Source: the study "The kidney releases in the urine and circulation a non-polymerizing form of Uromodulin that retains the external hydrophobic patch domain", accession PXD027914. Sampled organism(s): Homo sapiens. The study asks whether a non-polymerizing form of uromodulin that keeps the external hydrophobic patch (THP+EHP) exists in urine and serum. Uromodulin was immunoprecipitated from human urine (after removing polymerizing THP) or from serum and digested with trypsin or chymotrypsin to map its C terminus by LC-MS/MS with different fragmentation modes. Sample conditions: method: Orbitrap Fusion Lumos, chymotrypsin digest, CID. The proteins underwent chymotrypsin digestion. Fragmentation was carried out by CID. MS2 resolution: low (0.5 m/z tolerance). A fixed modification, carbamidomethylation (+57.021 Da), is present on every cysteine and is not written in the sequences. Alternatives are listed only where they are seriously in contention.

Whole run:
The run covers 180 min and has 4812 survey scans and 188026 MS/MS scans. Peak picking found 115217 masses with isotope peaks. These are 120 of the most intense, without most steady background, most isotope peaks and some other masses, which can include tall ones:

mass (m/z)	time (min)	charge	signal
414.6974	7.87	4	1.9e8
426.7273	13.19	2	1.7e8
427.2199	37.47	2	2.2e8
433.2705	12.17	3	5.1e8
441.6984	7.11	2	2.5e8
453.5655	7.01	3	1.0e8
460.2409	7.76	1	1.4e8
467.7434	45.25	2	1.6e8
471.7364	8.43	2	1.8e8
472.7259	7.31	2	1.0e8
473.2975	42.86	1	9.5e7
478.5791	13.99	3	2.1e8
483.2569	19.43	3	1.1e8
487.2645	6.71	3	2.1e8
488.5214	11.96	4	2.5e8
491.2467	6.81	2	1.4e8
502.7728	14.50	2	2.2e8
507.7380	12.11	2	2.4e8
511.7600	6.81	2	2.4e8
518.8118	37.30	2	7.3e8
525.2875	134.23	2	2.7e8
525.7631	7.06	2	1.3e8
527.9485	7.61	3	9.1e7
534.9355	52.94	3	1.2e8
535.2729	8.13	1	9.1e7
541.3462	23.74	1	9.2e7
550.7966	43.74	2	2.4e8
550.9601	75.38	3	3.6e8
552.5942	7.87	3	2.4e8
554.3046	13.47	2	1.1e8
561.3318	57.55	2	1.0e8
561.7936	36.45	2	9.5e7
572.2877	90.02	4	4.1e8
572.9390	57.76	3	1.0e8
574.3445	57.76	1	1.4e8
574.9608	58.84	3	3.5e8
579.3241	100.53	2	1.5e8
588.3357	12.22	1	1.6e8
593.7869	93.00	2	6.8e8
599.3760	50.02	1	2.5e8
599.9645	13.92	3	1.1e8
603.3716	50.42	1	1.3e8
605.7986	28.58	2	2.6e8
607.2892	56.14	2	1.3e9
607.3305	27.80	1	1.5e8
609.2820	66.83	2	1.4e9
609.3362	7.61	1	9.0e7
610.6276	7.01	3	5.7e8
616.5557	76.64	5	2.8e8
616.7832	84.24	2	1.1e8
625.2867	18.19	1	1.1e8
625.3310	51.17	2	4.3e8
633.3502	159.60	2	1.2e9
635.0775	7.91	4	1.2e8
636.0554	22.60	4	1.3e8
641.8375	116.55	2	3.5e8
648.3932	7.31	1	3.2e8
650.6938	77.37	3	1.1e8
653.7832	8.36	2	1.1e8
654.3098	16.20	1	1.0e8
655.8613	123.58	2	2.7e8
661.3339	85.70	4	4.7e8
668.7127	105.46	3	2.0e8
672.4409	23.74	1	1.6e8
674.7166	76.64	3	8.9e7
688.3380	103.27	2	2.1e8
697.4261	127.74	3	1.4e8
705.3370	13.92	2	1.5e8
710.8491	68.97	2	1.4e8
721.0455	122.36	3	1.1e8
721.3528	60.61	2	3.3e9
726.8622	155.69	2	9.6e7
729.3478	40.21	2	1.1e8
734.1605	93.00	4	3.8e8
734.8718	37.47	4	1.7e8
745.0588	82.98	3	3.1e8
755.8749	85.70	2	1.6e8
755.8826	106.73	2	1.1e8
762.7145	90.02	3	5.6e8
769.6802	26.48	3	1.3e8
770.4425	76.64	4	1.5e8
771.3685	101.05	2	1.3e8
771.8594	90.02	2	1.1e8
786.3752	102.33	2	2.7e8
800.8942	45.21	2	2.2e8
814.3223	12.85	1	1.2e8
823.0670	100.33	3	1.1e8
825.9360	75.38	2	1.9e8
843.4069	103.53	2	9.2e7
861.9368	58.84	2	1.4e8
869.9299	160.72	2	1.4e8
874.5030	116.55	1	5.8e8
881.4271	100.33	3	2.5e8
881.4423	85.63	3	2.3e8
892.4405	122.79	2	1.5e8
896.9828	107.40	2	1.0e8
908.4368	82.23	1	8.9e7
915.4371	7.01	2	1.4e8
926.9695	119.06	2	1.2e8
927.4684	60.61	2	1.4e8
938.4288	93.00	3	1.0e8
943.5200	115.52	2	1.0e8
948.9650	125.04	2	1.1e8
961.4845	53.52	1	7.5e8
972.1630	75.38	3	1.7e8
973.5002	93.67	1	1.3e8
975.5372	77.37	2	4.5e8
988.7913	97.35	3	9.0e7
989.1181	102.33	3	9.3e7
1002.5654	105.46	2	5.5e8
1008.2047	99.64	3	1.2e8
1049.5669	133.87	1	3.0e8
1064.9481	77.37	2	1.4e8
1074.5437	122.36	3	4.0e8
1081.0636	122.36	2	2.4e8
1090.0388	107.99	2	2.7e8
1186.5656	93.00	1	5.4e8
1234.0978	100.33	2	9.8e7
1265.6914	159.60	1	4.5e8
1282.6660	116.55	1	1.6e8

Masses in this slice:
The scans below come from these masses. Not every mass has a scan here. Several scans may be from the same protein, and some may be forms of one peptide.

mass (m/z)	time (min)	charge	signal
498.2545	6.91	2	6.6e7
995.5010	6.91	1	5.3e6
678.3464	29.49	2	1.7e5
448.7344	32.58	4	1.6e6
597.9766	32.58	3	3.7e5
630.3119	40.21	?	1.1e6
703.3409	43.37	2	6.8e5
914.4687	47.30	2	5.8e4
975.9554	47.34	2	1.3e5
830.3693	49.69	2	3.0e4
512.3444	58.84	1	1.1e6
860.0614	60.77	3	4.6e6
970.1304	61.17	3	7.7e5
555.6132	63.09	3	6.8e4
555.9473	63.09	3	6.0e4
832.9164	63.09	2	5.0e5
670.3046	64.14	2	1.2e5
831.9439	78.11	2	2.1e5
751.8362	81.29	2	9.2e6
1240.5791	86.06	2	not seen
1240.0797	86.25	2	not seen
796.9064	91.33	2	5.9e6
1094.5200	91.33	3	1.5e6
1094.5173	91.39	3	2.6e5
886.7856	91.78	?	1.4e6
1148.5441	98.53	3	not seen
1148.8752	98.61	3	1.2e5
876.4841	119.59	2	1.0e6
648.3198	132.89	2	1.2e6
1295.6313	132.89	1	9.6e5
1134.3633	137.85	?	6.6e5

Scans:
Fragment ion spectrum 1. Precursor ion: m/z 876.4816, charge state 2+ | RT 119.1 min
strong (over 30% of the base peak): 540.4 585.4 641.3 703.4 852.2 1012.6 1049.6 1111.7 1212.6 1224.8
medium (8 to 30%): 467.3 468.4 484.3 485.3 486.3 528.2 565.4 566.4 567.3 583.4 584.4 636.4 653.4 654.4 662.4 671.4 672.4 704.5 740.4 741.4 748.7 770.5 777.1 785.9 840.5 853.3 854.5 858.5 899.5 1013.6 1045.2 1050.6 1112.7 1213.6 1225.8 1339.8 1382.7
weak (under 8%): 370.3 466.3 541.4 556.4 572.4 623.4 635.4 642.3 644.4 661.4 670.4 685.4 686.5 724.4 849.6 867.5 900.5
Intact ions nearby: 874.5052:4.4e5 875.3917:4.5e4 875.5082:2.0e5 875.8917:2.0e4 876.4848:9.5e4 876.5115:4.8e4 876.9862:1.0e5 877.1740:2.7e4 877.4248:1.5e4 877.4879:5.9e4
Proposed peptide: KQIGLYPVLVIDSSGY (very strong)
What each peak is: b6 = 703.4, y10 = 1049.6, b10 = 1111.7, y6 = 641.3, y11 = 1212.6, b9 = 1012.6, b11 = 1224.8, b5 = 540.4, b8 = 899.5, y7 = 740.4, y10 M+1 = 1050.6, b10 M+1 = 1112.7, b6 M+1 = 704.5, b9 M+1 = 1013.6, b11 M+1 = 1225.8, b12 = 1339.8, y11 M+1 = 1213.6, y5 = 528.2, y7 M+1 = 741.4, y13 = 1382.7, b10^2 = 556.4, b8 M+1 = 900.5, b5 M+1 = 541.4, b6-17 = 686.5, b6-18 = 685.4, y6-18 = 623.4, b3 = 370.3, b12^2 = 670.4, y6 M+1 = 642.3, p-18^2 = 867.5

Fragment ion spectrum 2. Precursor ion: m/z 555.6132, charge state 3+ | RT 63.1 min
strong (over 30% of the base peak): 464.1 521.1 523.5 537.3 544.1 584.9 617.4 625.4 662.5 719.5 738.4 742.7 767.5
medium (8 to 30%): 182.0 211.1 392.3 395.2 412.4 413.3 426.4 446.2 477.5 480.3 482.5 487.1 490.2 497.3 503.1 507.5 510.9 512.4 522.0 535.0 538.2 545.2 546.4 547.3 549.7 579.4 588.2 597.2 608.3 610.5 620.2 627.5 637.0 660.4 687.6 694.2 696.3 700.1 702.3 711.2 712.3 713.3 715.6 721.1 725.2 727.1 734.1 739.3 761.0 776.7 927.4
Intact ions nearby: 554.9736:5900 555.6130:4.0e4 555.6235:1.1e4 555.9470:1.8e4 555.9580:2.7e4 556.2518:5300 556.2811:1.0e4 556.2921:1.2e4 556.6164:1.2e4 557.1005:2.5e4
Proposed peptide: VVNIAQLSQDDSGRY (very strong)
What each peak is: b7 = 738.4, y9^2 = 521.1, b6 = 625.4, y8^2 = 464.1, b14^2 = 742.7, y10^2 = 584.9, y6 = 712.3, b4 = 426.4, b5 = 497.3, y5 = 597.2, b7 M+1 = 739.3, y3 = 395.2, y1 = 182.0, b5-17 = 480.3, b8^2 = 413.3, b6-17 = 608.3, b10^2 = 535.0, y8 = 927.4, p-18^3 = 549.7, y6 M+1 = 713.3, b9^2 = 477.5

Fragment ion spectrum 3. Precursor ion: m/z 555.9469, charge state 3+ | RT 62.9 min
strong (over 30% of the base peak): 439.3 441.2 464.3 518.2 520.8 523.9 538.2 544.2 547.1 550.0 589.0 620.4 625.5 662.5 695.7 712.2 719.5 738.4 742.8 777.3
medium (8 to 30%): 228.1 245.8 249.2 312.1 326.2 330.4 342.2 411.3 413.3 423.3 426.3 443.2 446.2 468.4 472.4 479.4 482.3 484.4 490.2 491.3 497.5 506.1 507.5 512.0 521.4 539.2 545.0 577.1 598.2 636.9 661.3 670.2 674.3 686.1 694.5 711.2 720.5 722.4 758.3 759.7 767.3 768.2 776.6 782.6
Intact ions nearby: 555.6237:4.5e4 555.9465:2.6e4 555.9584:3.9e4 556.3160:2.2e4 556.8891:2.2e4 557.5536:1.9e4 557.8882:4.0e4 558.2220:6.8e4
Proposed peptide: VVNIAQLSQDDSGRY picked at isotope +1 (very strong)
What each peak is: b6 = 625.5, y8^2 = 464.3, b7 = 738.4, b14^2 = 742.8, y6 = 712.2, y9^2 = 520.8, y11^2 = 620.4, b8^2 = 413.3, b4 = 426.3, y4 = 482.3

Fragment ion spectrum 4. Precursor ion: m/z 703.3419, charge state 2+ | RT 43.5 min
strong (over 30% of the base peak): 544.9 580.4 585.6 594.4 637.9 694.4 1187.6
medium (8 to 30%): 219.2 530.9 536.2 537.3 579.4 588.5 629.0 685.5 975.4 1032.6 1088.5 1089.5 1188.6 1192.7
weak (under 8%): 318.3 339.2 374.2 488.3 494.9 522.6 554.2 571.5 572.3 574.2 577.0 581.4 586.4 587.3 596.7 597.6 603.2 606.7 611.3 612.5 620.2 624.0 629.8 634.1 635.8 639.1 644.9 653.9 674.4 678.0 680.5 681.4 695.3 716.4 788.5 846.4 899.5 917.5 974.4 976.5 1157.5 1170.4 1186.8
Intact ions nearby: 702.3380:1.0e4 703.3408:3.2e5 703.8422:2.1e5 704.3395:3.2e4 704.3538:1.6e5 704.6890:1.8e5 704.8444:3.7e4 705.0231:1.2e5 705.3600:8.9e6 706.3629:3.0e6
Proposed peptide: VNCDENSRLVSL (very strong)
What each peak is: b10^2 = 594.4, b10 = 1187.6, b9^2 = 544.9, b11^2 = 637.9, p-18^2 = 694.4, b11-18^2 = 629.0, b9 = 1088.5, b10 M+1 = 1188.6, y2 = 219.2, b8 = 975.4, y9 = 1032.6, y10 = 1192.7, b9 M+1 = 1089.5, y6 = 674.4, y11^2 = 653.9, y7 = 788.5, y3 = 318.3, y8 = 917.5, b3 = 374.2, y8-18 = 899.5, b8 M+1 = 976.5

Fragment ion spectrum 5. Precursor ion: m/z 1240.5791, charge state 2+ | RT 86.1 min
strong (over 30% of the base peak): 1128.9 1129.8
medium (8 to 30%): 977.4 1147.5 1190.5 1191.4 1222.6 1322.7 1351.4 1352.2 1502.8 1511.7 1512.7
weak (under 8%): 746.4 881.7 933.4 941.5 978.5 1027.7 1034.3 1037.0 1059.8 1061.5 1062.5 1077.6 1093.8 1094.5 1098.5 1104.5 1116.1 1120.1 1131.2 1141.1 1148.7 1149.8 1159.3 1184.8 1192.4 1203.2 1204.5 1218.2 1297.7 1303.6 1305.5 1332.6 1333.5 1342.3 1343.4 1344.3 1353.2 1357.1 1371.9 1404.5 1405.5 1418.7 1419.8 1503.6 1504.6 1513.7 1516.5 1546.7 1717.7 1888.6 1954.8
Proposed peptide: SGSKSGTSATLGITGLQTGDEADYY picked at isotope +1 (strong)
What each peak is: b13 = 1147.5, b11 = 977.4, y14 = 1502.8, y12 = 1332.6, y9 = 1061.5, y8 = 933.4, b13 M+1 = 1148.7, b11 M+1 = 978.5, y14 M+1 = 1503.6, b9-17 = 746.4, b17 = 1546.7, b16 = 1418.7, y9 M+1 = 1062.5

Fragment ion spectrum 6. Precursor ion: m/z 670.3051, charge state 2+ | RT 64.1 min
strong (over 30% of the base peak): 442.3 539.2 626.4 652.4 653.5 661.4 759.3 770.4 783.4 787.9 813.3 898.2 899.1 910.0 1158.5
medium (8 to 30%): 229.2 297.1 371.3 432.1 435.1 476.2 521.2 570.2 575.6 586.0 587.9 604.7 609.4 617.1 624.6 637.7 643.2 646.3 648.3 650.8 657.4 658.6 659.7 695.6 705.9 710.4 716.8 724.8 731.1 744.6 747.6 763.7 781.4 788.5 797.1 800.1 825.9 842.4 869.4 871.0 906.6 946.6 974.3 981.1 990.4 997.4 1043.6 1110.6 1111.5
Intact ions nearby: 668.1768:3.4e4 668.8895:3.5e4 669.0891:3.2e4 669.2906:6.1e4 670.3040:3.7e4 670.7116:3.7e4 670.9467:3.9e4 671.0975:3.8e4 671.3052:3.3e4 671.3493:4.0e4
Proposed peptide: GITGLQTGDEADY (moderate)
What each peak is: p-18^2 = 661.4, y8 = 898.2, b5 = 442.3, b12 = 1158.5, y7 = 770.4, b11 = 1043.6, b8-18 = 710.4, b6 = 570.2, y2 = 297.1

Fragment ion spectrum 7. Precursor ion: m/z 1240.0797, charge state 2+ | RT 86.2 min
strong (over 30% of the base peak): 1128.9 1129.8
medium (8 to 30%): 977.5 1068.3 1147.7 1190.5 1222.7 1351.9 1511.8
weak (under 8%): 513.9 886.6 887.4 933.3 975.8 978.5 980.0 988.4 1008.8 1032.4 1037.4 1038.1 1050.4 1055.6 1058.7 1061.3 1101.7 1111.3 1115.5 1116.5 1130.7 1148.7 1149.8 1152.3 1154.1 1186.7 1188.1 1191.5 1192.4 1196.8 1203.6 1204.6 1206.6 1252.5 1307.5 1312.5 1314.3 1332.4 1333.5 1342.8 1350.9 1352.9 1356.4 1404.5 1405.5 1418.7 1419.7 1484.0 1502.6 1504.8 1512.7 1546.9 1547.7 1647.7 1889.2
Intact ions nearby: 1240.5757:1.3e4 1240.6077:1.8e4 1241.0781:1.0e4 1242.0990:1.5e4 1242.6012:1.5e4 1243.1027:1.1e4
Proposed peptide: SGSKSGTSATLGITGLQTGDEADYY (strong)
What each peak is: b23^2 = 1068.3, b11 = 977.5, b13 = 1147.7, b17 = 1546.9, b13 M+1 = 1148.7, y8 = 933.3, y9 = 1061.3, b16 = 1418.7, b18 = 1647.7, y12 = 1332.4, y24^2 = 1196.8, b11 M+1 = 978.5, b17 M+1 = 1547.7, y14 = 1502.6, b16 M+1 = 1419.7

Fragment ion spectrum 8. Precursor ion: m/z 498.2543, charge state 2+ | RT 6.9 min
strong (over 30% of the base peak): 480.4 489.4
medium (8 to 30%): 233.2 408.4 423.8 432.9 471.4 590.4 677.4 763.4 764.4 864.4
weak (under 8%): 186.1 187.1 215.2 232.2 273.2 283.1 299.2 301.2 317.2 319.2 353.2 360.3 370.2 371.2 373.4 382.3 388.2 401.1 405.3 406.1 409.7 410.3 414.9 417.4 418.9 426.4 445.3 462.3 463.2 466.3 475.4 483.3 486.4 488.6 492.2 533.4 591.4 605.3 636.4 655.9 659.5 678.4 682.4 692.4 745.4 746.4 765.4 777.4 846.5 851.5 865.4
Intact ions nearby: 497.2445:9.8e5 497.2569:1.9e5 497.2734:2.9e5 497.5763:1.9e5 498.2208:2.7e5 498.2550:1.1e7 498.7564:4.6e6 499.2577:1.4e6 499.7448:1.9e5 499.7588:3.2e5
Proposed peptide: SGSKSGTSATL (very strong)
What each peak is: p-18^2 = 489.4, b9 = 763.4, b10^2 = 432.9, b10-18^2 = 423.8, b10 = 864.4, y2 = 233.2, b10 M+1 = 865.4, y9^2 = 426.4, b10-18 = 846.5, b3 = 232.2, b8 = 692.4, y9 = 851.5, b6-18 = 486.4

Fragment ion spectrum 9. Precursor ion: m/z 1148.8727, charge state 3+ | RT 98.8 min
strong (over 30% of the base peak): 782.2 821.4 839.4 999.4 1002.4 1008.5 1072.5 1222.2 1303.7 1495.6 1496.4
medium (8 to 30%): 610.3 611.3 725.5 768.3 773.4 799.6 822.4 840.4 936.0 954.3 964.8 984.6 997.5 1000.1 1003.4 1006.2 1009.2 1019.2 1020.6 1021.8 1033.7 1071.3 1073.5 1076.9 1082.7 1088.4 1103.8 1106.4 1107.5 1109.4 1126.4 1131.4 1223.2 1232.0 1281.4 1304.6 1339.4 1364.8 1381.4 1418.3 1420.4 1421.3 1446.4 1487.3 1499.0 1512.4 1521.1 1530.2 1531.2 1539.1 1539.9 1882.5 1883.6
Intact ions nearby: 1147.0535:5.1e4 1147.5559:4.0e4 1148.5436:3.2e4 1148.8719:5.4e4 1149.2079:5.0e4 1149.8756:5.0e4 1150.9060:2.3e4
Proposed peptide: TQPPSVSAAPGQKVTISCSGSSSN(deam)IGNNYVSWY (moderate); alternatively TQPPSVSAAPGQ(deam)KVTISCSGSSSNIGNNYVSWY (very weak)
Localization is not certain.
What each peak is (top candidate): y24^2 = 1303.7, b25^2 = 1222.2, b16^2 = 782.2, b30^2 = 1495.6, b9 = 839.4, y8 = 1002.4, b9-18 = 821.4, y8 M+1 = 1003.4, y27^2 = 1418.3, b6 = 610.3, b9 M+1 = 840.4, b31-18^2 = 1530.2, b28^2 = 1364.8, b31^2 = 1539.1, b8 = 768.3, b29^2 = 1446.4, b15^2 = 725.5, b9-18 M+1 = 822.4, y25^2 = 1339.4, b6 M+1 = 611.3

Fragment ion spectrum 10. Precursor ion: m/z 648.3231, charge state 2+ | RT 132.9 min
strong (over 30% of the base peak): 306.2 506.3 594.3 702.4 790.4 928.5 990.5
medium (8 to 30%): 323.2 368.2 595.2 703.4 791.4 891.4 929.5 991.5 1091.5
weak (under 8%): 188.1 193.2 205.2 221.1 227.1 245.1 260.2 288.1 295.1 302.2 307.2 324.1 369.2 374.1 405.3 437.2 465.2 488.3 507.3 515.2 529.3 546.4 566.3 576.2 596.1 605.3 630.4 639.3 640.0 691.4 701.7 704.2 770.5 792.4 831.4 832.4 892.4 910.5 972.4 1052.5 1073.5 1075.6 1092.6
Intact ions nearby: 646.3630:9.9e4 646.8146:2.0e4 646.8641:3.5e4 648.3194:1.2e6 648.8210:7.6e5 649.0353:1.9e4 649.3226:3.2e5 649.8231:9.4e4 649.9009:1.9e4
Proposed peptide: GYFPEPVTVTW (strong)
What each peak is: y6 = 702.4, b7 = 790.4, b5 = 594.3, y4 = 506.3, b9 = 990.5, y8 = 928.5, y2 = 306.2, b10 = 1091.5, y6 M+1 = 703.4, b3 = 368.2, b7 M+1 = 791.4, b9 M+1 = 991.5, y8 M+1 = 929.5, b8 = 891.4, b5 M+1 = 595.2, y1 = 205.2, y4 M+1 = 507.3, b10 M+1 = 1092.6, y7 = 831.4, y3 = 405.3, b8 M+1 = 892.4, b4 = 465.2, y1-17 = 188.1, y4-18 = 488.3, p-18^2 = 639.3, b9-18 = 972.4, b3 M+1 = 369.2, b2 = 221.1, a5 = 566.3, b6 = 691.4, y7 M+1 = 832.4

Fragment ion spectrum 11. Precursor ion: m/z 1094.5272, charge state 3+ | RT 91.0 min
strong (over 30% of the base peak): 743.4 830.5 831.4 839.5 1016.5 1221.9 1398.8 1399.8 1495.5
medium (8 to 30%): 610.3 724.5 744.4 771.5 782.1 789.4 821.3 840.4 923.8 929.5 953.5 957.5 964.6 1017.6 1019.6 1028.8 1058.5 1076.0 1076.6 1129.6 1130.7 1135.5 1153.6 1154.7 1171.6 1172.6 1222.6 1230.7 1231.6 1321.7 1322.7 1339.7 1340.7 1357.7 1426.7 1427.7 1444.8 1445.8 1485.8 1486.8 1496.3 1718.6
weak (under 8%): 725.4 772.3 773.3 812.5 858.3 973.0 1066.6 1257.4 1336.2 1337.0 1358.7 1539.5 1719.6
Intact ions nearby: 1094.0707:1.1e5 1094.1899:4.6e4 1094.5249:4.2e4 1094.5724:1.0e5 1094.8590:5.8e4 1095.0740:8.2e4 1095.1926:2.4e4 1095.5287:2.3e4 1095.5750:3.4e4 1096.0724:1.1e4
Proposed peptide: TQPPSVSAAPGQKVTISCSGSSSNIGNNYVSW picked at isotope +1 (moderate); alternatively TQPPSVSAAPGQKVTISCSGSSSNIGN(deam)NYVSW (very weak); alternatively TQPPSVSAAPGQKVTISCSGSSSNIGNN(deam)YVSW (very weak)
The 1 Da shift has two readings: isotope or deamidation.
What each peak is (top candidate): b25^2 or y23^2 = 1221.9, b30^2 = 1495.5, y7 or b9 = 839.5, b29^2 = 1445.8, b16^2 = 782.1, y10 = 1153.6, y10 M+1 = 1154.7, y10-18 or y21-18^2 = 1135.5, b6 = 610.3, y16 = 1718.6, y7-18 or b9-18 = 821.3, y16 M+1 = 1719.6, y26^2 = 1336.2, y24^2 = 1257.4, y9 = 1066.6

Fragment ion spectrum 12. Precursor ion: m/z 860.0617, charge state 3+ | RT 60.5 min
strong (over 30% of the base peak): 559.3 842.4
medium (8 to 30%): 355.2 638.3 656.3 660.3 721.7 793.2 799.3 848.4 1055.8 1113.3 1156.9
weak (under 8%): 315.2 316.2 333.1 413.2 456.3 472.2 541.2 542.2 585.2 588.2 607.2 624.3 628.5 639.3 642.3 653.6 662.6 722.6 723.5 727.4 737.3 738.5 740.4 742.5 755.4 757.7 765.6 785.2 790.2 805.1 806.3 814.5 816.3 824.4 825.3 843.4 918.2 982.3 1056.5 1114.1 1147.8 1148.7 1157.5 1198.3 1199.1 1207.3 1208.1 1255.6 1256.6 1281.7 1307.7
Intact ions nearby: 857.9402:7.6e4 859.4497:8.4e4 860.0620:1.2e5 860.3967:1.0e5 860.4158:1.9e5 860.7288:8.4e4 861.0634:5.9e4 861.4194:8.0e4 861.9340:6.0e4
Proposed peptide: VDDVEVHTAQTQPREEQ(deam)FNSTF (very weak); alternatively VDDVEVHTAQTQPREEQFN(deam)STF (very weak); alternatively VDDVEVHTAQ(deam)TQPREEQFNSTF (very weak); alternatively VDDVEVHTAQTQ(deam)PREEQFNSTF (very weak)
Localization is not certain.
What each peak is (top candidate): y14^2 = 842.4, b21-18^3 = 799.3, b20^2 = 1156.9, b19^2 = 1113.3, b18^2 = 1055.8, b21^2 = 1207.3, b12^2 = 662.6, y10 = 1255.6, y10^2 = 628.5, y10 M+1 = 1256.6

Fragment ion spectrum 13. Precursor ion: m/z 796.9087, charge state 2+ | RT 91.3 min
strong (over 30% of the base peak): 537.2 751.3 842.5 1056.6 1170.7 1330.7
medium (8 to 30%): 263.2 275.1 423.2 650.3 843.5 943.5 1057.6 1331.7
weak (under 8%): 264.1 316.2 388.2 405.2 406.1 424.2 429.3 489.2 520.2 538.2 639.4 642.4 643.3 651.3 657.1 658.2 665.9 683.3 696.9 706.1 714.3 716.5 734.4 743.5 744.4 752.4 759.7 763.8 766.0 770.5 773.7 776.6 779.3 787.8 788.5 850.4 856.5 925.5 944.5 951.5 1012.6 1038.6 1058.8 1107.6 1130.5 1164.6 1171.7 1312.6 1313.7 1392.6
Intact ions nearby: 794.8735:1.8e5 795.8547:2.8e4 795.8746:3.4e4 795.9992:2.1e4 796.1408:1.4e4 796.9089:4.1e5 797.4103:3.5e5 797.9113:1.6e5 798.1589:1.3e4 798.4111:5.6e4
Proposed peptide: TVDLGRTVTINCPF (very strong)
What each peak is: b10 = 1056.6, b8 = 842.5, y6 = 751.3, y4 = 537.2, b12 = 1330.7, b11 = 1170.7, b10 M+1 = 1057.6, y2 = 263.2, y3 = 423.2, b9 = 943.5, b12 M+1 = 1331.7, y5 = 650.3, b8 M+1 = 843.5, b11 M+1 = 1171.7, y6 M+1 = 752.4, y12^2 = 696.9, b12^2 = 665.9, y10 = 1164.6, y4 M+1 = 538.2, b6 = 642.4, b7 = 743.5, b9 M+1 = 944.5, y3-18 = 405.2, y4-17 = 520.2, y8 = 951.5, y11^2 = 639.4, y7 = 850.4, b12-17 = 1313.7, b9-18 = 925.5, b10-18 = 1038.6, y5 M+1 = 651.3, b7 M+1 = 744.4, y3 M+1 = 424.2, y3-18 M+1 = 406.1, b3 = 316.2, b6 M+1 = 643.3

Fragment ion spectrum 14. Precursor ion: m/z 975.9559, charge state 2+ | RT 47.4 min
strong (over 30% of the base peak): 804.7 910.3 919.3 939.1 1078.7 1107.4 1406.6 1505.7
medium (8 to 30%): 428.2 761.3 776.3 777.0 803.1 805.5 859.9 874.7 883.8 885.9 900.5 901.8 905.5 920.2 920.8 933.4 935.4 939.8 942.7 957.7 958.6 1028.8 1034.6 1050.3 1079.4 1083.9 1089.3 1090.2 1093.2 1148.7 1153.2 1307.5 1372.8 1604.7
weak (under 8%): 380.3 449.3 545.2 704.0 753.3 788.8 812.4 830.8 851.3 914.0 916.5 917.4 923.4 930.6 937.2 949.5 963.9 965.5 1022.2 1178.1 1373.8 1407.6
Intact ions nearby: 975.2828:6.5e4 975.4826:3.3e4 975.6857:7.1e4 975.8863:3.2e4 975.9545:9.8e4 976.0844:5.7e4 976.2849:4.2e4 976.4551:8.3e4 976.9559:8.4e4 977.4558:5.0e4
Proposed peptide: LCRQSSGENCDVVVNTL (strong)
What each peak is: y8 = 919.3, b12 = 1406.6, b16^2 or y16-18^2 = 910.3, b13 = 1505.7, b14 = 1604.7, b15^2 = 859.9, b8-18 = 900.5, b11 = 1307.5, b14^2 = 803.1, a7 = 761.3, y8 M+1 = 920.2, y4-18 = 428.2, b12 M+1 = 1407.6, y5 = 545.2, b12^2 = 704.0

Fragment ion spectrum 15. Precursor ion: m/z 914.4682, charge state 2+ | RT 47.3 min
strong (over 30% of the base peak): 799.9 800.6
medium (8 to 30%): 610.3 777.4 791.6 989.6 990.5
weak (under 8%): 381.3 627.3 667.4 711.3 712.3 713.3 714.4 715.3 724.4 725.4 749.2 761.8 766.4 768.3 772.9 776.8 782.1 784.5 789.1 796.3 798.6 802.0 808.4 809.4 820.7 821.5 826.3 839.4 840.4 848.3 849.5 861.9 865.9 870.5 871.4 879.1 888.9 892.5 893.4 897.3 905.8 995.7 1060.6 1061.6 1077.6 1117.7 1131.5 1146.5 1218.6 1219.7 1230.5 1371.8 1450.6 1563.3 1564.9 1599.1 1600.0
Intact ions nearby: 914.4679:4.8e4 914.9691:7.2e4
Proposed peptide: TQPPSVSAAPGQKVTISC (strong)
What each peak is: y16^2 = 799.9, y9 = 989.6, b6 = 610.3, y9 M+1 = 990.5, b9-18 = 821.5, b9 = 839.4, y10 = 1060.6, y12 = 1218.6, y8 = 892.5, y11 = 1131.5, y12 M+1 = 1219.7, b8 = 768.3, y10 M+1 = 1061.6

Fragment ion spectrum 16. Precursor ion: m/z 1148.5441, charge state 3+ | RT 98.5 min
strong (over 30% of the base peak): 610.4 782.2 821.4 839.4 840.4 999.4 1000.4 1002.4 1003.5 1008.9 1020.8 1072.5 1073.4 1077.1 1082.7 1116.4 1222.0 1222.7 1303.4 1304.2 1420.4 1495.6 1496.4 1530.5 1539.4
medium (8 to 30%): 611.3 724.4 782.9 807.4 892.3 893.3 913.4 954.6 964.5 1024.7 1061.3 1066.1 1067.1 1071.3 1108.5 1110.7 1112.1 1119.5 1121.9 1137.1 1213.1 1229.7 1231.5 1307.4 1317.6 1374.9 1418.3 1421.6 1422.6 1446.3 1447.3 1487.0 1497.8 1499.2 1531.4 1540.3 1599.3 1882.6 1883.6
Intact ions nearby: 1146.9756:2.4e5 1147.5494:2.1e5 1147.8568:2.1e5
Proposed peptide: TQPPSVSAAPGQKVTISCSGSSSNIGNNYVSWY (strong)
What each peak is: y24^2 = 1303.4, b30^2 = 1495.6, b9 = 839.4, b25^2 = 1222.0, b6 = 610.4, y8 = 1002.4, b16^2 = 782.2, b9 M+1 = 840.4, b9-18 = 821.4, y8 M+1 = 1003.5, b21^2 = 1020.8, b25-17^2 or b25-18^2 = 1213.1, b6 M+1 = 611.3, b23^2 = 1108.5, y10 = 1229.7, b27^2 = 1307.4, b13-18 = 1231.5

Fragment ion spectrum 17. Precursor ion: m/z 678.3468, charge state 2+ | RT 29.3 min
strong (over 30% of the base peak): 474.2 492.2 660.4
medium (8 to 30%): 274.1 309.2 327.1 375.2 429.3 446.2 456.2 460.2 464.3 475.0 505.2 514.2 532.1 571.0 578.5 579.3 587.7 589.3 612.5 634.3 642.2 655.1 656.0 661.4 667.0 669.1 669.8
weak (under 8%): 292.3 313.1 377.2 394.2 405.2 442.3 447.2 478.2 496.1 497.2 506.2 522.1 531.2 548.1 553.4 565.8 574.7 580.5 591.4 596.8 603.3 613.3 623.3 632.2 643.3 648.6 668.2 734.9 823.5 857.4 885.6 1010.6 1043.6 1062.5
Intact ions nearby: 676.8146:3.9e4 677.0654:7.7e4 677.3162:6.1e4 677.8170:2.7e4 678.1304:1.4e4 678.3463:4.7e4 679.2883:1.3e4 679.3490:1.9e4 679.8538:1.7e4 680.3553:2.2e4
Proposed peptide: no reliable match

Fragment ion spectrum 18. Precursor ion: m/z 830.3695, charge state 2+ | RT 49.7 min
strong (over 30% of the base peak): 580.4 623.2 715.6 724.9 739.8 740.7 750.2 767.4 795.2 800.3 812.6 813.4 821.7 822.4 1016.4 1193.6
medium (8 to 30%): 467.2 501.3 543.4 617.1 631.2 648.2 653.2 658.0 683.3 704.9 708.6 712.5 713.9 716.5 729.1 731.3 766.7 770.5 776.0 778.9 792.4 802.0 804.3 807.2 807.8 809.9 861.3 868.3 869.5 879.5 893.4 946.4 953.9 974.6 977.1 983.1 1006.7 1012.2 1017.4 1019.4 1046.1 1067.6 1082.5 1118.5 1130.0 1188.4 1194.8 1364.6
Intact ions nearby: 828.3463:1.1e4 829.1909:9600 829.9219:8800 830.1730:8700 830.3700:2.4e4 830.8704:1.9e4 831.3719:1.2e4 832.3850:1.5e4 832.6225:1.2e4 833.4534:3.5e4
Proposed peptide: VTISCSGSSSNIGNNY (strong)
What each peak is: y5 = 580.4, b12 = 1193.6, p-18^2 = 821.7, b8 = 792.4, b9 = 879.5, y8 = 868.3, y4 = 467.2, b6 = 648.2, b14 = 1364.6, b5-18 = 543.4

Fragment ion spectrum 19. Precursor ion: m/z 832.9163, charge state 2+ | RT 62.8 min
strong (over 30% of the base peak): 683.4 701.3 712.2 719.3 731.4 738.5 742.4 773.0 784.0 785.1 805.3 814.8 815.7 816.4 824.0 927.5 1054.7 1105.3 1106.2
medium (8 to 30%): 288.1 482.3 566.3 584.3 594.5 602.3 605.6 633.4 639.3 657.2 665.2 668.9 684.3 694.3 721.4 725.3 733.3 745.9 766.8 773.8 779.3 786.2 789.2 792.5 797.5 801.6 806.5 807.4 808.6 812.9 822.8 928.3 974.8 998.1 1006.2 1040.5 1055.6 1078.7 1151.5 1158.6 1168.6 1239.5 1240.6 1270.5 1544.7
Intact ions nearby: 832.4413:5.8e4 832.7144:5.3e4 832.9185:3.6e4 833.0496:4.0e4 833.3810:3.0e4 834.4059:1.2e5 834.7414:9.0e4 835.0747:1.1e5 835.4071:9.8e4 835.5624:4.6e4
The same neutral mass as scan 2, in a different charge state and at about the same time. Shared peaks include that scan's b7, b14^2, y6 and y8.
Proposed peptide: VVNIAQLSQDDSGRY (very strong)
What each peak is: y8 = 927.5, p-18^2 = 824.0, b14^2 = 742.4, y6 = 712.2, b7 = 738.5, y9 = 1040.5, y8 M+1 = 928.3, y11 = 1239.5, b8-18 = 807.4, b12 = 1270.5, a8 = 797.5, y6-18 = 694.3, b7-17 = 721.4, y11 M+1 = 1240.6, y10-17 = 1151.5, y10 = 1168.6, y4 = 482.3

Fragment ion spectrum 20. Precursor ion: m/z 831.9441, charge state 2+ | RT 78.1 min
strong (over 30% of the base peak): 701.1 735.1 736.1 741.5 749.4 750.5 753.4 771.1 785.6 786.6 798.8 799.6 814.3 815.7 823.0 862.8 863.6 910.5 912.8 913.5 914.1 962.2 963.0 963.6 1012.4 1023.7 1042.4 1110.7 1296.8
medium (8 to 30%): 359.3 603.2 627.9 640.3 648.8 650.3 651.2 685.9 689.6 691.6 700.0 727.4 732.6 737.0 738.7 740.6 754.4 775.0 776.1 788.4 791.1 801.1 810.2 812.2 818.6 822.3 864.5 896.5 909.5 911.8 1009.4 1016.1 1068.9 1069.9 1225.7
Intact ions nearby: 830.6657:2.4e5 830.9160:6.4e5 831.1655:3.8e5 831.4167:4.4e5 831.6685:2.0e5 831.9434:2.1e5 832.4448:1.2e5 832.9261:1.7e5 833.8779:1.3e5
Proposed peptide: SVVINQLRLSDAGQY (very strong)
What each peak is: b12 = 1296.8, p-18^2 = 823.0, b10 = 1110.7, b8 = 910.5, y7 = 753.4, b9 = 1023.7, b11 = 1225.7, y8 = 909.5, y6 = 640.3, y14^2 = 788.4, y12^2 = 689.6

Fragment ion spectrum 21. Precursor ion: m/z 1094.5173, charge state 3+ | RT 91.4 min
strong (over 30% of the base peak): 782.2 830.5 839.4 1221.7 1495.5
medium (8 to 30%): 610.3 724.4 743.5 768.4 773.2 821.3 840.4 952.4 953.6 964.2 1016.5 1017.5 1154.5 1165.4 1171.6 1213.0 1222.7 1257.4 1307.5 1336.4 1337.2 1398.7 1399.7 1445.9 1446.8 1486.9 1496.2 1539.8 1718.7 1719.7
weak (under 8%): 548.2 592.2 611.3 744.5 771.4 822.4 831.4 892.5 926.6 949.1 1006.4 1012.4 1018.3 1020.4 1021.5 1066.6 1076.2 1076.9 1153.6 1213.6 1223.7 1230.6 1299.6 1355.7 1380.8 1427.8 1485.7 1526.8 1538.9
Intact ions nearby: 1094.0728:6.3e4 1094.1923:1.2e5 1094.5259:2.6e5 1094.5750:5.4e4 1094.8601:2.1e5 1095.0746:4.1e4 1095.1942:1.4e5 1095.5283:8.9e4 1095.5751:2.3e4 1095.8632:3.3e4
Proposed peptide: TQPPSVSAAPGQKVTISCSGSSSNIGN(deam)NYVSW (weak); alternatively TQPPSVSAAPGQKVTISCSGSSSNIGNN(deam)YVSW (very weak)
Localization is not certain.
What each peak is (top candidate): b25^2 = 1221.7, b30^2 = 1495.5, b9 = 839.4, b16^2 = 782.2, y7 = 840.4, b6 = 610.3, b30-18^2 = 1486.9, y8 = 953.6, b24^2 = 1165.4, y24^2 = 1257.4, b9-18 = 821.3, b27^2 = 1307.5, b8 = 768.4, y10 = 1154.5, b21^2 = 1021.5, b28-18^2 = 1355.7, b6 M+1 = 611.3, b19^2 = 949.1, y30^2 = 1526.8

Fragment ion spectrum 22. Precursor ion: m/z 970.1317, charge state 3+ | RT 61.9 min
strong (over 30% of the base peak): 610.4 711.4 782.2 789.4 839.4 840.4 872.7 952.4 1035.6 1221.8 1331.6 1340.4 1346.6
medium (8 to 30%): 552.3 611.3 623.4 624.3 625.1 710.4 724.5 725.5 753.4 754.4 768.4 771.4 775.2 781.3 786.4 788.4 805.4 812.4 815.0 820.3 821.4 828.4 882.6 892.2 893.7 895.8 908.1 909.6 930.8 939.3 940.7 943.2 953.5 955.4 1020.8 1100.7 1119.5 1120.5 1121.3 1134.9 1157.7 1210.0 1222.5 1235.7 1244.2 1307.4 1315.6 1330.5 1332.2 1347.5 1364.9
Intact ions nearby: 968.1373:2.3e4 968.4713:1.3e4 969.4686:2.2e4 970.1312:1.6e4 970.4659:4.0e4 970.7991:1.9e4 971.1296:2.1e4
Against scan 16, this peptide measures about 535.24 Da lighter. The peaks in common include that scan's b6, b9, b16^2, b25^2 and b27^2. Moved by the same mass, divided by the ion's charge: that scan's y24^2 to 1035.6 (y20^2 here).
Proposed peptide: TQPPSVSAAPGQKVTISCSGSSSNIGNNY (strong)
What each peak is: b16^2 = 782.2, y20^2 = 1035.6, y13 = 1346.6, b9 = 839.4, b25^2 = 1221.8, y27^2 = 1340.4, b6 = 610.4, b9 M+1 = 840.4, b27^2 = 1307.4, b8 = 768.4, y13 M+1 = 1347.5, y7 = 781.3, b6 M+1 = 611.3, y9 = 955.4

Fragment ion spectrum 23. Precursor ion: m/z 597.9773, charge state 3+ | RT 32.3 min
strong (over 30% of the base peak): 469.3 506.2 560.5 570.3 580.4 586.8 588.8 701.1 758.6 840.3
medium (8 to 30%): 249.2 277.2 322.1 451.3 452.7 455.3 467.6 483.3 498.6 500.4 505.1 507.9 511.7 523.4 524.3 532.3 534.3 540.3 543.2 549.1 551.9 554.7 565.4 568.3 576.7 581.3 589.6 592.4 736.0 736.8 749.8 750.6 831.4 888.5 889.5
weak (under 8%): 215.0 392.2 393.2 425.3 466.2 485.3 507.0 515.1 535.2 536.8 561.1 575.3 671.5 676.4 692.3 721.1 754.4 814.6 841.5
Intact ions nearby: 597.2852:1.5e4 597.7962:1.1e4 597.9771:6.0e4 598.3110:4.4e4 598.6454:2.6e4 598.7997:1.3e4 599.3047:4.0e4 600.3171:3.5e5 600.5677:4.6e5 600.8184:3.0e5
Proposed peptide: IYDNNKRPSGIPDRF (very strong)
What each peak is: y13^2 = 758.6, y14^2 = 840.3, y14^3 = 560.5, y12^2 = 701.1, b4 = 506.2, y10^2 = 586.8, y4 = 534.3, a2 = 249.2, b13^2 = 736.0, b14^3 = 543.2, y8 = 888.5, b2 = 277.2, b7^2 or b12^3 = 452.7, y2 = 322.1, b4 M+1 = 507.0, y4 M+1 = 535.2, b3 = 392.2

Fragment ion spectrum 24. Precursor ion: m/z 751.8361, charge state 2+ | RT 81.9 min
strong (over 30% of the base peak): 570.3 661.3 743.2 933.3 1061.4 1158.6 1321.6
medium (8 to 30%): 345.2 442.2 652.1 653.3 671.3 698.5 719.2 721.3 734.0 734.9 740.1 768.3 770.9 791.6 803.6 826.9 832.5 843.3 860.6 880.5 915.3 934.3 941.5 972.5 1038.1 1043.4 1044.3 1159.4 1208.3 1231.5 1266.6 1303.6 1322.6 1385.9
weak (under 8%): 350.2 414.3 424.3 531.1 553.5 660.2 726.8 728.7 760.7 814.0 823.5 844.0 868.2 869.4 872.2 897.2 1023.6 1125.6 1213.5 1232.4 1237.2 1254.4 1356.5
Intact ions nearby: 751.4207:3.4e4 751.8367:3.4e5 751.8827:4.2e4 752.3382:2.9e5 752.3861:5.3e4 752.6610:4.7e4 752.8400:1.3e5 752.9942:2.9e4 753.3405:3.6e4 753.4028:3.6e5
Compared with scan 7, the neutral mass is about 976.49 Da lighter. Shared peaks include scan 7's y8 and y9. Shifted by that mass: scan 7's b16 to 442.2 (b5 here), b17 to 570.3 (b6 here), b18 to 671.3 (b7 here).
Proposed peptide: GITGLQTGDEADYY (very strong)
What each peak is: b12 = 1158.6, b13 = 1321.6, y9 = 1061.4, y8 = 933.3, p-18^2 = 743.2, b6 = 570.3, y2 = 345.2, b11 or y9-18 = 1043.4, b5 = 442.2, b12 M+1 = 1159.4, b13 M+1 = 1322.6, b10 = 972.5, b9 = 843.3, y8 M+1 = 934.3, y11 = 1231.5, b7 = 671.3, b13-18 = 1303.6, y8-18 = 915.3, y5 = 660.2, y11 M+1 = 1232.4, b5-18 = 424.3, a5 = 414.3, y11-18 = 1213.5, y4 = 531.1

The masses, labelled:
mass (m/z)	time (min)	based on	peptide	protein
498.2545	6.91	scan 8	SGSKSGTSATL	IGLV1-51
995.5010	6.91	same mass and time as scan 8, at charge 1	SGSKSGTSATL	IGLV1-51
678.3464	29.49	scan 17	unknown	-
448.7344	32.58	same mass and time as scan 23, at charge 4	IYDNNKRPSGIPDRF	IGLV1-51
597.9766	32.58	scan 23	IYDNNKRPSGIPDRF	IGLV1-51
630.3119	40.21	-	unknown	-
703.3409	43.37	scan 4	VNCDENSRLVSL	PIGR
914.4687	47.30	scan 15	TQPPSVSAAPGQKVTISC	IGLV1-51
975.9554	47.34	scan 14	LCRQSSGENCDVVVNTL	PIGR
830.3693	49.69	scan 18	VTISCSGSSSNIGNNY	IGLV1-51
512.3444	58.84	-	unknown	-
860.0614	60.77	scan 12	VDDVEVHTAQTQPREEQ(deam)FNSTF (only a guess)	-
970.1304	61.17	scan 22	TQPPSVSAAPGQKVTISCSGSSSNIGNNY	IGLV1-51
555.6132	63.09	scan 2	VVNIAQLSQDDSGRY	PIGR
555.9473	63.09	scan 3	VVNIAQLSQDDSGRY picked at isotope +1	PIGR
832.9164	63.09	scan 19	VVNIAQLSQDDSGRY	PIGR
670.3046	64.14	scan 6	GITGLQTGDEADY (uncertain)	IGLV1-51, if the peptide is right
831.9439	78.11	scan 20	SVVINQLRLSDAGQY	PIGR
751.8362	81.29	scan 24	GITGLQTGDEADYY	IGLV1-51
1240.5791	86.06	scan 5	SGSKSGTSATLGITGLQTGDEADYY picked at isotope +1	IGLV1-51
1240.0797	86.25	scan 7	SGSKSGTSATLGITGLQTGDEADYY	IGLV1-51
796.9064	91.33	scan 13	TVDLGRTVTINCPF	PIGR
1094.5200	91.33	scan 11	TQPPSVSAAPGQKVTISCSGSSSNIGNNYVSW picked at isotope +1 (uncertain)	IGLV1-51
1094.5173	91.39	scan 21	TQPPSVSAAPGQKVTISCSGSSSNIGN(deam)NYVSW (only a guess)	IGLV1-51, if the peptide is right
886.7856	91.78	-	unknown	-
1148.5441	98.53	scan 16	TQPPSVSAAPGQKVTISCSGSSSNIGNNYVSWY	IGLV1-51
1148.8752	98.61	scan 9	TQPPSVSAAPGQKVTISCSGSSSN(deam)IGNNYVSWY (uncertain)	IGLV1-51, if the peptide is right
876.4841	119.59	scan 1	KQIGLYPVLVIDSSGY	PIGR
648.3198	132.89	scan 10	GYFPEPVTVTW	-
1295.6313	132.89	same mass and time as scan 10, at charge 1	GYFPEPVTVTW	-
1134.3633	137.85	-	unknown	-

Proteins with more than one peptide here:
- Scans 1, 2, 3, 4, 13, 14, 19 and 20: 6 peptides of Polymeric immunoglobulin receptor (PIGR, P01833). These scans cover residues 94-108, 141-154, 167-182, 204-218, 270-286 and 518-529 of its 764 residues.
- Scans 5, 7, 8, 11, 15, 16, 18, 22, 23 and 24: 9 peptides of Immunoglobulin lambda variable 1-51 (IGLV1-51, P01701). These scans cover residues 24-56 and 68-107 of its 117 residues. Scans 6, 9 and 21 may belong here too.